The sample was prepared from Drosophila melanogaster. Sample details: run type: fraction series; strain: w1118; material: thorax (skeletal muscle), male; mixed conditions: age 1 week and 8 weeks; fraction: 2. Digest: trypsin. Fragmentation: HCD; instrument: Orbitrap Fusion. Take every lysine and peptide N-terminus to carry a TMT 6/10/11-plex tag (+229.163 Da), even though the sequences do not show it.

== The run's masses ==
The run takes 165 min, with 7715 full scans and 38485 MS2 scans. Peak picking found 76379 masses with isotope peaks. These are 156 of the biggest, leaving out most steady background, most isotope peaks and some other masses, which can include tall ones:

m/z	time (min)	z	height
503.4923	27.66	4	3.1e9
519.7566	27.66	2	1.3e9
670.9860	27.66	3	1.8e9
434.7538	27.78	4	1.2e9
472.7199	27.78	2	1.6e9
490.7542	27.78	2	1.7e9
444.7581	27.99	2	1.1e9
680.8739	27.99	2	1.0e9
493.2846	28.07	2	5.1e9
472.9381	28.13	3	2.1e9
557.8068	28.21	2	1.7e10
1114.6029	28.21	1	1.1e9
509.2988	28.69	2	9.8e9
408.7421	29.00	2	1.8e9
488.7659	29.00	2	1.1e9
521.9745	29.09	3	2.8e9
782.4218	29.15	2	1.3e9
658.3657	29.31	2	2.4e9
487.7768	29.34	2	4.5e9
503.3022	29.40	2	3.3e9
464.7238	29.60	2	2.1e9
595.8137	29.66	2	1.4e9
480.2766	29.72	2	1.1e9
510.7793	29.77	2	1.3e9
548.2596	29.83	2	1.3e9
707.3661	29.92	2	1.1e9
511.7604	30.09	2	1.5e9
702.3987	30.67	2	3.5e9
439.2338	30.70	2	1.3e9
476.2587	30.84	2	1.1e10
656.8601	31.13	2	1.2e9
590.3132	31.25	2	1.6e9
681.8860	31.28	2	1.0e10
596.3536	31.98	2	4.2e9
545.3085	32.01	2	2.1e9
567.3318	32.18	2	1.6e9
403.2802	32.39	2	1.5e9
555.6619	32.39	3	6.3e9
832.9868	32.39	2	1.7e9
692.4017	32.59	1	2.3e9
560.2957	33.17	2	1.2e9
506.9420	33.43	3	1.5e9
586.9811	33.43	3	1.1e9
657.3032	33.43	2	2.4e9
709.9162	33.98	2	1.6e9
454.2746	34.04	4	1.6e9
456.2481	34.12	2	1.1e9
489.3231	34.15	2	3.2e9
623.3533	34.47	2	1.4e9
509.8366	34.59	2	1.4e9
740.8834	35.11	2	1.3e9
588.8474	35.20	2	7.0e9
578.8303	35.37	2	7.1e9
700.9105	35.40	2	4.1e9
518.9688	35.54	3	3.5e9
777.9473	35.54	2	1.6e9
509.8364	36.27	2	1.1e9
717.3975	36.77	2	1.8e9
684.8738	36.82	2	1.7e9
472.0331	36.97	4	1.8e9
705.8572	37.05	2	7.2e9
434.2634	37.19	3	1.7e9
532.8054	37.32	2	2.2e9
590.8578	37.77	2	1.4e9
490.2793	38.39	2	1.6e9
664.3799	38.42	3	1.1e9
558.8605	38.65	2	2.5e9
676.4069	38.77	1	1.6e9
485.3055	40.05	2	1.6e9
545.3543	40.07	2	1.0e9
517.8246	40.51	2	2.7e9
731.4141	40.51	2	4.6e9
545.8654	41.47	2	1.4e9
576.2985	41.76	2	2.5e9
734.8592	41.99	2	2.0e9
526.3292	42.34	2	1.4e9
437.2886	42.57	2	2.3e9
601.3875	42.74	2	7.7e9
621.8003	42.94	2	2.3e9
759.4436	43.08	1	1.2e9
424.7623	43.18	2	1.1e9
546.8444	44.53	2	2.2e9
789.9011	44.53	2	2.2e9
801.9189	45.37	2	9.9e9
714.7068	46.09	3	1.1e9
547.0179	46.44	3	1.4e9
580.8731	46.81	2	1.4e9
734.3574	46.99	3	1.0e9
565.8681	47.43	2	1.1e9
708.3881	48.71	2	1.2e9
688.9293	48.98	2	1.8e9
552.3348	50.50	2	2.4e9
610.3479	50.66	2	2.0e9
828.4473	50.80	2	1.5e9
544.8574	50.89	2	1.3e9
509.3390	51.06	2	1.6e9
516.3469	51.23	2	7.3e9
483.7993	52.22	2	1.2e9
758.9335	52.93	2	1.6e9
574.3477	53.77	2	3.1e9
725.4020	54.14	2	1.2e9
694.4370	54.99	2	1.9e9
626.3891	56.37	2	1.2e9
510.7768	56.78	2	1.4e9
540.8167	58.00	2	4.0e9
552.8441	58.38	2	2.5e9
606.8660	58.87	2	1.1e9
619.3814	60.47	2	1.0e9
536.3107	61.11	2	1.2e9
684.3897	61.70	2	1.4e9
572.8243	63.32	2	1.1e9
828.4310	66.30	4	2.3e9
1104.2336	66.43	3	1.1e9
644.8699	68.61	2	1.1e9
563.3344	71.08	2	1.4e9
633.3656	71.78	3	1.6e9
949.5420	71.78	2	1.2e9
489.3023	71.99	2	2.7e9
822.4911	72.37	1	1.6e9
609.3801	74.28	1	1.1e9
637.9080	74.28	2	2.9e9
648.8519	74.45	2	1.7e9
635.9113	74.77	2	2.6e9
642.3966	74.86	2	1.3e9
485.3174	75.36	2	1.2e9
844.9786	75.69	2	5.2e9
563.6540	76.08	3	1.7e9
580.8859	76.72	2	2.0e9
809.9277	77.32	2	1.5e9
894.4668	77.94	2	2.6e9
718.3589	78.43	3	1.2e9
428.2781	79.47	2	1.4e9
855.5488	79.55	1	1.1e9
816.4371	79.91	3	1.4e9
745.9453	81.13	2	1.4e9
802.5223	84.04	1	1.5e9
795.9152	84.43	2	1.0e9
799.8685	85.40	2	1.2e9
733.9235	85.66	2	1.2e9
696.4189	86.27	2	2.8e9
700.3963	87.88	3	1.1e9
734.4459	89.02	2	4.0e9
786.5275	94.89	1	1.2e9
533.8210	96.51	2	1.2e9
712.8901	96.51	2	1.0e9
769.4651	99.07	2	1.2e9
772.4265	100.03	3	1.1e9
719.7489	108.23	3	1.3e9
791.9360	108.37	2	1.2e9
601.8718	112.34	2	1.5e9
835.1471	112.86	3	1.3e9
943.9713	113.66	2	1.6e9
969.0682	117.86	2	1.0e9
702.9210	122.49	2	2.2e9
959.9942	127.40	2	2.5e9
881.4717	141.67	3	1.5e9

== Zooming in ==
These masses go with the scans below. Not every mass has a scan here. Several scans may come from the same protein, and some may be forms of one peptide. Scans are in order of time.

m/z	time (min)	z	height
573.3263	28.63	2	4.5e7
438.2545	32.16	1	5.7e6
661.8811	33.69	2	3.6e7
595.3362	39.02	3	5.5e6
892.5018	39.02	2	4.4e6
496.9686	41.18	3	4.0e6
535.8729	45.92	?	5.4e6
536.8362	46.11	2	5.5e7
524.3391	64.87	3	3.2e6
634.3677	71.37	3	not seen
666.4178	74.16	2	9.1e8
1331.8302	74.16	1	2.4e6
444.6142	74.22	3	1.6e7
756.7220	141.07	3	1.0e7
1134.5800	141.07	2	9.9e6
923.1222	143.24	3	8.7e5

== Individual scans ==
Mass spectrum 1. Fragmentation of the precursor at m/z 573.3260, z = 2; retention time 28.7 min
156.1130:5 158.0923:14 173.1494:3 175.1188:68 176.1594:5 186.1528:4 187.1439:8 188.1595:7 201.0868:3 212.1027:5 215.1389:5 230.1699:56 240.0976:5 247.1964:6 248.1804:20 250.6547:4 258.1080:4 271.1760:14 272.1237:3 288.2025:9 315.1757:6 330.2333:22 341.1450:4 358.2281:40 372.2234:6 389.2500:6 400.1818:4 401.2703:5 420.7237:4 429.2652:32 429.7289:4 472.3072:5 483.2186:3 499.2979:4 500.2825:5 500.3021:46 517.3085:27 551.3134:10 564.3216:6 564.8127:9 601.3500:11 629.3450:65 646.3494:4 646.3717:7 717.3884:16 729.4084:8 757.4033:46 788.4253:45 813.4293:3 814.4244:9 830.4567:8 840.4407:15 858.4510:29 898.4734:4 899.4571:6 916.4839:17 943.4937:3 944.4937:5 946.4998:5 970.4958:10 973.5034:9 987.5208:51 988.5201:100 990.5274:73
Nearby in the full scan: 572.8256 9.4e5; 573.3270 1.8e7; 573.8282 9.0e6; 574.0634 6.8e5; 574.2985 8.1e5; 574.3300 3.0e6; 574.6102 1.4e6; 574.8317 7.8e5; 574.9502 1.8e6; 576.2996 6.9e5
Possible sequences:
#1 QAAEQTLR (99%)
From: BcDNA.GH07066 (mino, Q9Y137)
Fragment annotation: y1 at 175.1188; y2 at 288.2025; y3 at 389.2500; y4 at 517.3085; y5 at 646.3494; y6 at 717.3884; y7 at 788.4253; b1 at 358.2281; b2 at 429.2652; b3 at 500.3021; b4 at 629.3450; b5 at 757.4033; b6 at 858.4510; y1-17 at 158.0923; y2-17 at 271.1760; y3-17 at 372.2234; y4-18 at 499.2979; y4-17 at 500.2825; b6-18 at 840.4407; a1 at 330.2333; a2 at 401.2703; a3 at 472.3072; a4 at 601.3500; a5 at 729.4084; a6 at 830.4567; parent-18^2+ at 564.3216; parent-17^2+ at 564.8127; int(TL-28) at 187.1439; int(AE) at 201.0868; int(TL) at 215.1389; int(EQ-18) at 240.0976; int(EQ) at 258.1080; int(AAE) at 272.1237; int(AAEQ) at 400.1818; cleaved tag at 230.1699

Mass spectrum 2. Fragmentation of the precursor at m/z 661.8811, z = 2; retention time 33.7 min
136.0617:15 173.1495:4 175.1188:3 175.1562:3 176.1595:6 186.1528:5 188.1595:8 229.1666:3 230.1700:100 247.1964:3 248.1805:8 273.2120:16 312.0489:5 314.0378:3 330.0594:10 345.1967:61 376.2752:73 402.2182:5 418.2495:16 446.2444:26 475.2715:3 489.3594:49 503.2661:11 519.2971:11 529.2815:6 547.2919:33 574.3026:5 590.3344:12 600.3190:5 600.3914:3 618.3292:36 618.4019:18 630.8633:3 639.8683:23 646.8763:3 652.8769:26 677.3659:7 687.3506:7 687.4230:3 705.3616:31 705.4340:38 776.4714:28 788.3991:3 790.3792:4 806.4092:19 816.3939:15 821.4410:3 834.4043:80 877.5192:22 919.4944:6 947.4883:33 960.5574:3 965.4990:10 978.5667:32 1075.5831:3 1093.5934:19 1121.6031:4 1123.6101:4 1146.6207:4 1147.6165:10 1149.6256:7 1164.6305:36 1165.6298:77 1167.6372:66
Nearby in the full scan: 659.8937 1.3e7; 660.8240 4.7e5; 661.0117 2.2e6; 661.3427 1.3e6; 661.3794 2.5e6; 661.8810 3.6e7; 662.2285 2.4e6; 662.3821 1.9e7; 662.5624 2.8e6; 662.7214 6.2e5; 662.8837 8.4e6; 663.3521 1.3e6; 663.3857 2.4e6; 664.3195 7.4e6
Possible sequences:
#1 DTTASEIK (99%)
From: Axotactin (axo, M9PE65)
Fragment annotation: y1 at 376.2752; y2 at 489.3594; y3 at 618.4019; y4 at 705.4340; y5 at 776.4714; y6 at 877.5192; y7 at 978.5667; b1 at 345.1967; b2 at 446.2444; b3 at 547.2919; b4 at 618.3292; b5 at 705.3616; b6 at 834.4043; b7 at 947.4883; y3-18 at 600.3914; y4-18 at 687.4230; y7-18 at 960.5574; b3-18 at 529.2815; b4-18 at 600.3190; b5-18 at 687.3506; b6-18 at 816.3939; a2 at 418.2495; a3 at 519.2971; a4 at 590.3344; a5 at 677.3659; a6 at 806.4092; a7 at 919.4944; parent-18^2+ at 652.8769; cleaved tag at 230.1700

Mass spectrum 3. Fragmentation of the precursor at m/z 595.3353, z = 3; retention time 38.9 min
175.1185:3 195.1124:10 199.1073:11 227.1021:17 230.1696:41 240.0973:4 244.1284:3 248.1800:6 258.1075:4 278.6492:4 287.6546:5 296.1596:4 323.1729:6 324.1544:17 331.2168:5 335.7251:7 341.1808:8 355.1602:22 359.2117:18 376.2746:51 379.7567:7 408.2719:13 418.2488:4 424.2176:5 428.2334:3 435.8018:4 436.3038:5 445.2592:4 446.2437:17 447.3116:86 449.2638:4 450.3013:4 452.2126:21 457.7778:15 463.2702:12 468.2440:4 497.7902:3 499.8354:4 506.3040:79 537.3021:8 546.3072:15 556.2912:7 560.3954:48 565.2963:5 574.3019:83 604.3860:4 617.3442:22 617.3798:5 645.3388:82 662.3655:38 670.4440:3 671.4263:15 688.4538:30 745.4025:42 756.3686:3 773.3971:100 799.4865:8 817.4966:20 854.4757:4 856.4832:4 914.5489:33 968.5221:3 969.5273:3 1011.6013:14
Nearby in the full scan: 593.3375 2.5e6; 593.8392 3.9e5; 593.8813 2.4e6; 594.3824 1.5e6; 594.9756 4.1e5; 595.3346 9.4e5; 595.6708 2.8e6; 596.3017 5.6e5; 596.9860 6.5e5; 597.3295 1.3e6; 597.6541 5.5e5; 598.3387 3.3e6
Possible sequences:
#1 ESQAQPPEQLAK (99%)
From: Axotactin (axo, M9PE65)
Fragment annotation: y1 at 376.2746; y2 at 447.3116; y3 at 560.3954; y4 at 688.4538; y5 at 817.4966; y6 at 914.5489; y6^2+ at 457.7778; y7 at 1011.6013; y7^2+ at 506.3040; b1 at 359.2117; b2 at 446.2437; b3 at 574.3019; b4 at 645.3388; b5 at 773.3971; y4-18 at 670.4440; y4-17 at 671.4263; y5-18 at 799.4865; y6-17^2+ at 449.2638; y7-17^2+ at 497.7902; b2-18 at 428.2334; b3-18 at 556.2912; b5-17 at 756.3686; a1 at 331.2168; a2 at 418.2488; a3 at 546.3072; a4 at 617.3442; a5 at 745.4025; int(PP) at 195.1124; int(PE-28) at 199.1073; int(PE) at 227.1021; int(EQ-18) at 240.0973; int(EQ) at 258.1075; int(QPP) at 323.1729; int(PPE) at 324.1544; int(PEQ) at 355.1602; int(QPPE) at 452.2126; int(PEQL) at 468.2440; int(PPEQL) at 565.2963; cleaved tag at 230.1696

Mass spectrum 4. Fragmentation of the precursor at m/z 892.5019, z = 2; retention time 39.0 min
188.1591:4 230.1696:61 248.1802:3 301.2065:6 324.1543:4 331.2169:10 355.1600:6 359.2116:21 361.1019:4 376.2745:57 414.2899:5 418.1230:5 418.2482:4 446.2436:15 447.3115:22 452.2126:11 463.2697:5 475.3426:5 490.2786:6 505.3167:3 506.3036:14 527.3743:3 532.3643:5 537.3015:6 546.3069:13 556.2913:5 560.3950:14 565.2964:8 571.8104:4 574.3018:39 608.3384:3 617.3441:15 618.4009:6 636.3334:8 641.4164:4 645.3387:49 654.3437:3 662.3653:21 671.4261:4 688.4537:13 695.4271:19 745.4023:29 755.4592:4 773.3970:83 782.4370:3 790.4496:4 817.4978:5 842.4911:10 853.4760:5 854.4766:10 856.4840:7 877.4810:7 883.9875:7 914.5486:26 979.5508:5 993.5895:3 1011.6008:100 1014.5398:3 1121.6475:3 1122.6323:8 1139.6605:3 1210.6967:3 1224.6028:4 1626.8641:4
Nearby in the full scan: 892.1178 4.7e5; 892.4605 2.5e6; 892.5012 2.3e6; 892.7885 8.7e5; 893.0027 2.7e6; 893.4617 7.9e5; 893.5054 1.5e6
The same neutral mass as scan 3, in a different charge state and at about the same time. Shared peaks include scan 3's y1, y2, y3, y4, y5, y6, y7 and y7^2+.
Possible sequences:
#1 ESQAQPPEQLAK (99%)
From: Axotactin (axo, M9PE65)
Fragment annotation: y1 at 376.2745; y2 at 447.3115; y3 at 560.3950; y4 at 688.4537; y5 at 817.4978; y6 at 914.5486; y7 at 1011.6008; y7^2+ at 506.3036; y8 at 1139.6605; y9 at 1210.6967; b1 at 359.2116; b2 at 446.2436; b3 at 574.3018; b4 at 645.3387; b5 at 773.3970; b9 at 1224.6028; y4-17 at 671.4261; y7-18 at 993.5895; y8-18 at 1121.6475; y8-17 at 1122.6323; b3-18 at 556.2913; a1 at 331.2169; a2 at 418.2482; a3 at 546.3069; a4 at 617.3441; a5 at 745.4023; parent-17^2+ at 883.9875; int(PPE) at 324.1543; int(PEQ) at 355.1600; int(QPPE) at 452.2126; int(PPEQL) at 565.2964; int(PPEQLA) at 636.3334; cleaved tag at 230.1696

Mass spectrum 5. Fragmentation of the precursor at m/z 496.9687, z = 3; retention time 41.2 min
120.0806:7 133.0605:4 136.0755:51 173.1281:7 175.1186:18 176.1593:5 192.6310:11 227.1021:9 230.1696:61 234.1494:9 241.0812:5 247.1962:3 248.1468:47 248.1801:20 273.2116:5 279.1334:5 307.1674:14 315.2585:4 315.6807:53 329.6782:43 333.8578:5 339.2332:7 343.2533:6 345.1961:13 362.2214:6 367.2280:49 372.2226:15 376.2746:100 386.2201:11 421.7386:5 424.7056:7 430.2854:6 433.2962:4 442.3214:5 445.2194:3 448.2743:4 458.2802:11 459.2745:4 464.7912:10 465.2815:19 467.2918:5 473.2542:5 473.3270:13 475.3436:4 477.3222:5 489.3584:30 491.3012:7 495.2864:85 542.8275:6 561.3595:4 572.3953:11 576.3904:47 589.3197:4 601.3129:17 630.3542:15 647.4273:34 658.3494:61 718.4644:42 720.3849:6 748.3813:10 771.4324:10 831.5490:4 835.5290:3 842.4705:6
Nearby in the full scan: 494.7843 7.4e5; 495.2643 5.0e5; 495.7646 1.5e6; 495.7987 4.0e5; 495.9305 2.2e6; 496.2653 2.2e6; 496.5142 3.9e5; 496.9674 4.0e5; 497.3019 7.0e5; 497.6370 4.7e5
Possible sequences:
#1 HQYIAASIK (99%)
From: Axotactin (axo, M9PE65)
Fragment annotation: y1 at 376.2746; y2 at 489.3584; y3 at 576.3904; y4 at 647.4273; y5 at 718.4644; y6 at 831.5490; b1 at 367.2280; b2 at 495.2864; b2^2+ at 248.1468; b3 at 658.3494; b3^2+ at 329.6782; b4 at 771.4324; b4^2+ at 386.2201; b5 at 842.4705; b5^2+ at 421.7386; a1 at 339.2332; a2 at 467.2918; a3 at 630.3542; imm. Y at 136.0755; cleaved tag at 230.1696

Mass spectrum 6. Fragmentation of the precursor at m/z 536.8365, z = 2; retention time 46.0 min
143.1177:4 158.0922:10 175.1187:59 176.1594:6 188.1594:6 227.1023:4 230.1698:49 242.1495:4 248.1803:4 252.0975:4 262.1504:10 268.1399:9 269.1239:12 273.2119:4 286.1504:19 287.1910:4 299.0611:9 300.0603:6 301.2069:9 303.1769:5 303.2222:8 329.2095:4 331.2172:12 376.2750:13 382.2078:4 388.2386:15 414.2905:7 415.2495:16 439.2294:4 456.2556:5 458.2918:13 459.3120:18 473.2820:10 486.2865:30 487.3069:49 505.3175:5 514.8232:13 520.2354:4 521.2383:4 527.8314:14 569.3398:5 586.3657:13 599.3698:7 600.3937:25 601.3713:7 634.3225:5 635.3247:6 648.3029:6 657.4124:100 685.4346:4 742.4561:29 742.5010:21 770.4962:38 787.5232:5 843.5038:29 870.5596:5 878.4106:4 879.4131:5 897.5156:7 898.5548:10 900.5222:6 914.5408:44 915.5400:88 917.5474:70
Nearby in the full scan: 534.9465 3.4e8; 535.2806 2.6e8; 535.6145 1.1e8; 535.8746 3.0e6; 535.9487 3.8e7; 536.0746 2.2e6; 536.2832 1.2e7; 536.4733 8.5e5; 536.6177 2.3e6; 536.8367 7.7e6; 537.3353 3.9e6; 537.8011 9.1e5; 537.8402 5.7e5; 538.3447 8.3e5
Possible sequences:
#1 TGVLGLQR (99%)
From: Trifunctional purine biosynthetic protein adenosine-3 (ade3-RA, F3YDH3)
Fragment annotation: y1 at 175.1187; y2 at 303.1769; y4 at 473.2820; y5 at 586.3657; y6 at 685.4346; y7 at 742.4561; b1 at 331.2172; b2 at 388.2386; b3 at 487.3069; b4 at 600.3937; b5 at 657.4124; b6 at 770.4962; b7 at 898.5548; y1-17 at 158.0922; y2-17 at 286.1504; y4-17 at 456.2556; y5-17 at 569.3398; a1 at 303.2222; a3 at 459.3120; a6 at 742.5010; a7 at 870.5596; parent-18^2+ at 527.8314; int(LQ) at 242.1495; cleaved tag at 230.1698

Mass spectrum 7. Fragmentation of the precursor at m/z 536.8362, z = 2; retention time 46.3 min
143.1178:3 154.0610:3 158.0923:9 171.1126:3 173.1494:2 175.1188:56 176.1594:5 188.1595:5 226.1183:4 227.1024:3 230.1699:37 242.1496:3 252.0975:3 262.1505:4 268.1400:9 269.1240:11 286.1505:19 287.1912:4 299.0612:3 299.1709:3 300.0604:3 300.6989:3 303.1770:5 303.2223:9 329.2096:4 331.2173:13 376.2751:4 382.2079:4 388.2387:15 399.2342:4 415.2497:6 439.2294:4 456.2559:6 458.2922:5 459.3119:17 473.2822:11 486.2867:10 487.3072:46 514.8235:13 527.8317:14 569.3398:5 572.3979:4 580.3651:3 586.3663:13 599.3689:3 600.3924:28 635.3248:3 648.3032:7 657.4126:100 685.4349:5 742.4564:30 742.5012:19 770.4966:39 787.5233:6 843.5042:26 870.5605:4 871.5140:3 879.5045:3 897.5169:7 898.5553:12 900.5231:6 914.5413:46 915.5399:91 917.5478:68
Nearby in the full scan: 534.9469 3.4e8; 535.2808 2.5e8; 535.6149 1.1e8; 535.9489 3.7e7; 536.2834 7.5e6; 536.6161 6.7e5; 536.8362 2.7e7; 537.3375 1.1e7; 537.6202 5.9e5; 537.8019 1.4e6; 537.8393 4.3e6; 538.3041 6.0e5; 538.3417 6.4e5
The same precursor as scan 6 and at about the same time. The peaks in common include scan 6's b6, b7, y1, y2, y4, y5, y6 and y7.
Possible sequences:
#1 TGVLGLQR (99%)
From: Trifunctional purine biosynthetic protein adenosine-3 (ade3-RA, F3YDH3)
Fragment annotation: y1 at 175.1188; y2 at 303.1770; y4 at 473.2822; y5 at 586.3663; y6 at 685.4349; y7 at 742.4564; b1 at 331.2173; b2 at 388.2387; b3 at 487.3072; b4 at 600.3924; b5 at 657.4126; b6 at 770.4966; b7 at 898.5553; y1-17 at 158.0923; y2-17 at 286.1505; y3-17 at 399.2342; y4-17 at 456.2559; y5-17 at 569.3398; a1 at 303.2223; a3 at 459.3119; a4 at 572.3979; a6 at 742.5012; a7 at 870.5605; parent-18^2+ at 527.8317; int(LG-28) at 143.1178; int(LG) at 171.1126; int(LQ) at 242.1496; int(GLQ) at 299.1709; cleaved tag at 230.1699

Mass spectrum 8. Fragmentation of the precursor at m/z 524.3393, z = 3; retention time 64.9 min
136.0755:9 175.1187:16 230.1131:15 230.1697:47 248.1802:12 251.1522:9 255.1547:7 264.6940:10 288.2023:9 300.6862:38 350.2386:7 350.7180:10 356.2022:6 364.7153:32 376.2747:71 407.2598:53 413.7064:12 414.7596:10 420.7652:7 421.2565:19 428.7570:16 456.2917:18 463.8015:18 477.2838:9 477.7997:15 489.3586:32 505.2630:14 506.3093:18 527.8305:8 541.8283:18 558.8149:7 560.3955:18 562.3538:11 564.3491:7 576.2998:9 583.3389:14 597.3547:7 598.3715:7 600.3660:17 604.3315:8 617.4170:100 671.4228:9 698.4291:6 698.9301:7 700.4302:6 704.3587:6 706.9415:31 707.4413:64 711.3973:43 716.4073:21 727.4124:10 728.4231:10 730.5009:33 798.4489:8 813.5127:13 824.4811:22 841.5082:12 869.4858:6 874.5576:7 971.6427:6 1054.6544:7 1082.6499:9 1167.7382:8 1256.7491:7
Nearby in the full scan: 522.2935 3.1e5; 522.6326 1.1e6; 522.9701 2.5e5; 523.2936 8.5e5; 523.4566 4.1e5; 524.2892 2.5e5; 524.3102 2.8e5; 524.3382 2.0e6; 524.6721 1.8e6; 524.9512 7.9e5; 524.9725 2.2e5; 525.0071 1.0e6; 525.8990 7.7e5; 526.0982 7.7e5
Possible sequences:
#1 VRDQIIGALK (99%)
From: (S)-3-amino-2-methylpropionate transaminase (Gabat, Q8MYV0)
Fragment annotation: y1 at 376.2747; y2 at 489.3586; y3 at 560.3955; y4 at 617.4170; y5 at 730.5009; y7 at 971.6427; b3 at 600.3660; b3^2+ at 300.6862; b4 at 728.4231; b4^2+ at 364.7153; b5 at 841.5082; b5^2+ at 421.2565; b6^2+ at 477.7997; b7^2+ at 506.3093; b8 at 1082.6499; b8^2+ at 541.8283; b9^2+ at 598.3715; b3-17 at 583.3389; b4-17 at 711.3973; b4-17^2+ at 356.2022; b5-17 at 824.4811; a4 at 700.4302; a5 at 813.5127; a8 at 1054.6544; cleaved tag at 230.1697

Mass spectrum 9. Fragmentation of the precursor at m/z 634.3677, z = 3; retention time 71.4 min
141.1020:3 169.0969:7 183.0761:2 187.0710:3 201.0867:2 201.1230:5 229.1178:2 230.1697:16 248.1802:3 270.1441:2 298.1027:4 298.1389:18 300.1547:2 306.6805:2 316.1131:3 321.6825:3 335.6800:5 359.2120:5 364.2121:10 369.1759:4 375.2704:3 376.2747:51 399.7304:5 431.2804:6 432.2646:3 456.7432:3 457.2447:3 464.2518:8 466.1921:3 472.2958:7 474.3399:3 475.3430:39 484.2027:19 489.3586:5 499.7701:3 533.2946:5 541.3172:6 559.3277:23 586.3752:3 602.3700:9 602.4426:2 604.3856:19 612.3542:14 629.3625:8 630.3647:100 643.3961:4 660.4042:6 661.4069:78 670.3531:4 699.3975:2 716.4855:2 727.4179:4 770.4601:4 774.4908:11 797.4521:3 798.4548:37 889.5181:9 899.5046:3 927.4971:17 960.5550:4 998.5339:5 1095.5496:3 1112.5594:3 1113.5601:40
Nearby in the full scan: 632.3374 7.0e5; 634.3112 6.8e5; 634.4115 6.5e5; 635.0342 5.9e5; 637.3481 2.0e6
Possible sequences:
#1 MATHLETTANLLK (90%)
From: Pterin-4-alpha-carbinolamine dehydratase (Pcd, O76454)
Fragment annotation: y1 at 376.2747; y2 at 489.3586; y3 at 602.4426; y4 at 716.4855; b3 at 533.2946; b4 at 670.3531; b4^2+ at 335.6800; b6^2+ at 456.7432; cleaved tag at 230.1697; b6^2+ isotope at 457.2447

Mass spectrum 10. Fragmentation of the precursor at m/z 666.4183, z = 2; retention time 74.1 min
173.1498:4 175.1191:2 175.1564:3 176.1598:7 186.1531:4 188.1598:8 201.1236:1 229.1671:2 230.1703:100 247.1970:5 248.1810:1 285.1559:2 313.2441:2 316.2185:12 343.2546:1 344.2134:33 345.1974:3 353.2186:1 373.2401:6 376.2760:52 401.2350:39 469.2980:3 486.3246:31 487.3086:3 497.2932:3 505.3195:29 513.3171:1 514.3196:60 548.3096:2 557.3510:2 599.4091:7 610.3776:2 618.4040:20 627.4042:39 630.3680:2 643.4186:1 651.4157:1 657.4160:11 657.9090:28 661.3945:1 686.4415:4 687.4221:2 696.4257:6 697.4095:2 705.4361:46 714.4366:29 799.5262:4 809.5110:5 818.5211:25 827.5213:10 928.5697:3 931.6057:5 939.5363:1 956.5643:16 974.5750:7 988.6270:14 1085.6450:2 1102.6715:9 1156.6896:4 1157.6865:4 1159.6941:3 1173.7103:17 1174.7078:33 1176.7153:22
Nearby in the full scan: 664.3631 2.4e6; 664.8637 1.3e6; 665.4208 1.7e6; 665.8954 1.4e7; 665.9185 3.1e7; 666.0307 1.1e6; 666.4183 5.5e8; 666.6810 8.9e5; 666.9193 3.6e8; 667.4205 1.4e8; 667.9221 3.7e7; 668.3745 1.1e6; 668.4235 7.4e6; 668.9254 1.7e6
Possible sequences:
#1 NGLLSLEK (99%)
From: (S)-3-amino-2-methylpropionate transaminase (Gabat, Q8MYV0)
Fragment annotation: y1 at 376.2760; y2 at 505.3195; y3 at 618.4040; y4 at 705.4361; y4^2+ at 353.2186; y5 at 818.5211; y6 at 931.6057; y7 at 988.6270; b1 at 344.2134; b2 at 401.2350; b3 at 514.3196; b4 at 627.4042; b5 at 714.4366; b6 at 827.5213; b7 at 956.5643; y2-18 at 487.3086; y4-18 at 687.4221; b3-17 at 497.2932; b4-17 at 610.3776; b5-18 at 696.4257; b5-17 at 697.4095; b6-18 at 809.5110; b7-17 at 939.5363; a1 at 316.2185; a2 at 373.2401; a3 at 486.3246; a4 at 599.4091; a5 at 686.4415; a6 at 799.5262; a7 at 928.5697; parent-18^2+ at 657.4160; parent-17^2+ at 657.9090; int(LS) at 201.1236; cleaved tag at 230.1703

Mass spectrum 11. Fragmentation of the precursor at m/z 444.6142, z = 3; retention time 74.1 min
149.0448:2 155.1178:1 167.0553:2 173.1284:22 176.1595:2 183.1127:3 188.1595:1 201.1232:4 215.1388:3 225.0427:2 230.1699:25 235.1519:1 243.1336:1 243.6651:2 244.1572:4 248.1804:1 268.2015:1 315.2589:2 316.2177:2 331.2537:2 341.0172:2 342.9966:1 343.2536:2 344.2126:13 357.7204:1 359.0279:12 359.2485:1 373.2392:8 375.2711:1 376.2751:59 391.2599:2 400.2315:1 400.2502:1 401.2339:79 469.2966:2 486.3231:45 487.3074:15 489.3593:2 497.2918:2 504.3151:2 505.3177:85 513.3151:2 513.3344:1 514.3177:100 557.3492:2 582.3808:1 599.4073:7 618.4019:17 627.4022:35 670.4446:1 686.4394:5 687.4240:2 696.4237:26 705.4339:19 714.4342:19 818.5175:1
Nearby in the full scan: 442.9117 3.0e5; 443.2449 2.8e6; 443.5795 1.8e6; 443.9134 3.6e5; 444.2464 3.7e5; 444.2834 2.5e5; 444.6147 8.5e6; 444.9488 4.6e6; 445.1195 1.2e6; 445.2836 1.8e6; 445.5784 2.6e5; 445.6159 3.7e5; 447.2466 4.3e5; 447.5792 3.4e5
Same neutral mass as scan 10, in a different charge state and at about the same time. The peaks in common include scan 10's b3, b4, b5, y1, y2, y3, y4 and y5.
Possible sequences:
#1 NGLLSLEK (99%)
From: (S)-3-amino-2-methylpropionate transaminase (Gabat, Q8MYV0)
Fragment annotation: y1 at 376.2751; y2 at 505.3177; y3 at 618.4019; y4 at 705.4339; y5 at 818.5175; b1 at 344.2126; b2 at 401.2339; b3 at 514.3177; b4 at 627.4022; b5 at 714.4342; y1-17 at 359.2485; y2-18 at 487.3074; y2-18^2+ at 244.1572; y4-18 at 687.4240; b3-17 at 497.2918; b5-18 at 696.4237; a1 at 316.2177; a2 at 373.2392; a3 at 486.3231; a4 at 599.4073; a5 at 686.4394; int(LS-28) at 173.1284; int(LS-18) at 183.1127; int(LS) at 201.1232; int(LE-28) at 215.1388; int(LE) at 243.1336; cleaved tag at 230.1699

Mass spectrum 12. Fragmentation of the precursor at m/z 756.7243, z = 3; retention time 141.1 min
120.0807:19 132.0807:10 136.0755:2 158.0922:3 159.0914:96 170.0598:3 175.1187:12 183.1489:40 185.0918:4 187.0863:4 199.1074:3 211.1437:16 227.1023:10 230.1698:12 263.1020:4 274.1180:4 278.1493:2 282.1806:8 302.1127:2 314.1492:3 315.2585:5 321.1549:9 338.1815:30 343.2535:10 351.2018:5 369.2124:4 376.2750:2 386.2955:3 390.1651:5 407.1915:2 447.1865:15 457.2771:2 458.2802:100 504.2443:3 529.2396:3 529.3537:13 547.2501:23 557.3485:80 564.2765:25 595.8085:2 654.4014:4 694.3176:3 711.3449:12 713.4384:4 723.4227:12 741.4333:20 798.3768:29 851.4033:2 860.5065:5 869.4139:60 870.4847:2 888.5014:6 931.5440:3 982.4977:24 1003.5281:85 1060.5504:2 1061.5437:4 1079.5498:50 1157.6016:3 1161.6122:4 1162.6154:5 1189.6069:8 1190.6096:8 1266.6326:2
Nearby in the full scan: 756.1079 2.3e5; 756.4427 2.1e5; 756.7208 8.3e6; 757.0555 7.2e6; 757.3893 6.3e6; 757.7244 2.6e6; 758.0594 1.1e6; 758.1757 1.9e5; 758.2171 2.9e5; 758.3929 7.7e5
Possible sequences:
#1 LDVPSFDWPIASFPEYR (99%)
From: (S)-3-amino-2-methylpropionate transaminase (Gabat, Q8MYV0)
Fragment annotation: y1 at 175.1187; y2 at 338.1815; y4 at 564.2765; y5 at 711.3449; y6 at 798.3768; y7 at 869.4139; y8 at 982.4977; y9 at 1079.5498; b1 at 343.2535; b2 at 458.2802; b3 at 557.3485; b4 at 654.4014; b5 at 741.4333; b6 at 888.5014; b7 at 1003.5281; b8 at 1189.6069; y1-17 at 158.0922; y2-17 at 321.1549; y4-17 at 547.2501; y5-17 at 694.3176; y7-18 at 851.4033; y9-18 at 1061.5437; b5-18 at 723.4227; b6-18 at 870.4847; a1 at 315.2585; a3 at 529.3537; a5 at 713.4384; a6 at 860.5065; a8 at 1161.6122; int(PI-28) at 183.1489; int(PS) at 185.0918; int(PE-28) at 199.1074; int(PI) at 211.1437; int(PE) at 227.1023; int(FD) at 263.1020; int(DW-28) at 274.1180; int(PIA) at 282.1806; int(DW) at 302.1127; int(PIAS) at 369.2124; int(PEY) at 390.1651; int(PSFD) at 447.1865; imm. F at 120.0807; imm. Y at 136.0755; imm. W at 159.0914; cleaved tag at 230.1698; a8 isotope at 1162.6154; b8 isotope at 1190.6096

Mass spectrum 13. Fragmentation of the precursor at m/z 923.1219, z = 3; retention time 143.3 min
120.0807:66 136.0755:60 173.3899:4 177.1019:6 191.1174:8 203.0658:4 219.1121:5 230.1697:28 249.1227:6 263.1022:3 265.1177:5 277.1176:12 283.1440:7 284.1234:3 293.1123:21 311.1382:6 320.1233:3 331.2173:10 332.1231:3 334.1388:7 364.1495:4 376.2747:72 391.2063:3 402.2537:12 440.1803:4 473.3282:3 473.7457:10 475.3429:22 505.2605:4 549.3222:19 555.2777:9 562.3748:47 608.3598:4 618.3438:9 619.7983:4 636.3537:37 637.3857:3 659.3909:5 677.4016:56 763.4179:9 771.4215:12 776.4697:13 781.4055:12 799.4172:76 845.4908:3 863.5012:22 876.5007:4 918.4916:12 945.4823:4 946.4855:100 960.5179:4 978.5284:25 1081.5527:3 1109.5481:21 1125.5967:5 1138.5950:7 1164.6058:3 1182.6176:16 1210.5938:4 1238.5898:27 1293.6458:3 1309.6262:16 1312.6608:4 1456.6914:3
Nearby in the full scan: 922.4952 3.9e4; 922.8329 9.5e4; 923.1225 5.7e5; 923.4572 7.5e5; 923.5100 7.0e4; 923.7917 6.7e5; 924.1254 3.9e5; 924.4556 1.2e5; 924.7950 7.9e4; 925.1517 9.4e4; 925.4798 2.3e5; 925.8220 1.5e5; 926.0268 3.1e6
Possible sequences:
#1 TAFSYFYEAFEGFDSVDSVK (99%)
From: 26S proteasome non-ATPase regulatory subunit 11 (Rpn6, Q7KLV9)
Fragment annotation: y1 at 376.2747; y2 at 475.3429; y3 at 562.3748; y4 at 677.4016; y5 at 776.4697; y6 at 863.5012; y7 at 978.5284; y8 at 1125.5967; y9 at 1182.6176; b1 at 331.2173; b2 at 402.2537; b3 at 549.3222; b4 at 636.3537; b5 at 799.4172; b6 at 946.4855; b7 at 1109.5481; b8 at 1238.5898; b9 at 1309.6262; b10 at 1456.6914; y4-18 at 659.3909; y6-18 at 845.4908; y7-18 at 960.5179; y9-18 at 1164.6058; y10-18 at 1293.6458; b4-18 at 618.3438; b5-18 at 781.4055; a4 at 608.3598; a5 at 771.4215; a6 at 918.4916; a7 at 1081.5527; a8 at 1210.5938; int(AF-28) at 191.1174; int(DS) at 203.0658; int(AF) at 219.1121; int(FE-28) at 249.1227; int(FD) at 263.1022; int(YE-28) at 265.1177; int(FE) at 277.1176; int(YF-28) at 283.1440; int(YE) at 293.1123; int(YF) at 311.1382; int(GFD) at 320.1233; int(FEG) at 334.1388; int(YEA) at 364.1495; int(FYE) at 440.1803; imm. F at 120.0807; imm. Y at 136.0755; cleaved tag at 230.1697

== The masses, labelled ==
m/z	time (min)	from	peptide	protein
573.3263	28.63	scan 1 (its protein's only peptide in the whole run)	QAAEQTLR	mino (rests on one peptide)
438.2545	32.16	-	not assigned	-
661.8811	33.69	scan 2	DTTASEIK	axo
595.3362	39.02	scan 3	ESQAQPPEQLAK	axo
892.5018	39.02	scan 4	ESQAQPPEQLAK	axo
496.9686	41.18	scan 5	HQYIAASIK	axo
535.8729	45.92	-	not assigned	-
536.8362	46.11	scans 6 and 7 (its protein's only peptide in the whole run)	TGVLGLQR	ade3-RA (rests on one peptide)
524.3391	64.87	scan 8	VRDQIIGALK	Gabat
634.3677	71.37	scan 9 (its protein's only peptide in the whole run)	MATHLETTANLLK	Pcd (rests on one peptide)
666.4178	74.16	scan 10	NGLLSLEK	Gabat
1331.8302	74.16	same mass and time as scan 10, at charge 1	NGLLSLEK	Gabat
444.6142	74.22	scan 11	NGLLSLEK	Gabat
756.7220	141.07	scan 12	LDVPSFDWPIASFPEYR	Gabat
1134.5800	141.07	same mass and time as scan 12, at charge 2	LDVPSFDWPIASFPEYR	Gabat
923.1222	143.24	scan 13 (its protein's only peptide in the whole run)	TAFSYFYEAFEGFDSVDSVK	Rpn6 (rests on one peptide)

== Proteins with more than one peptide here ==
- Scans 2, 3, 4 and 5: 3 peptides of Axotactin (axo, M9PE65). These scans cover residues 533-541 and 1968-1987 of its 2179 residues.
- Scans 8, 10, 11 and 12: 3 peptides of (S)-3-amino-2-methylpropionate transaminase (Gabat, Q8MYV0). These scans cover residues 224-240, 404-411 and 436-445 of its 486 residues.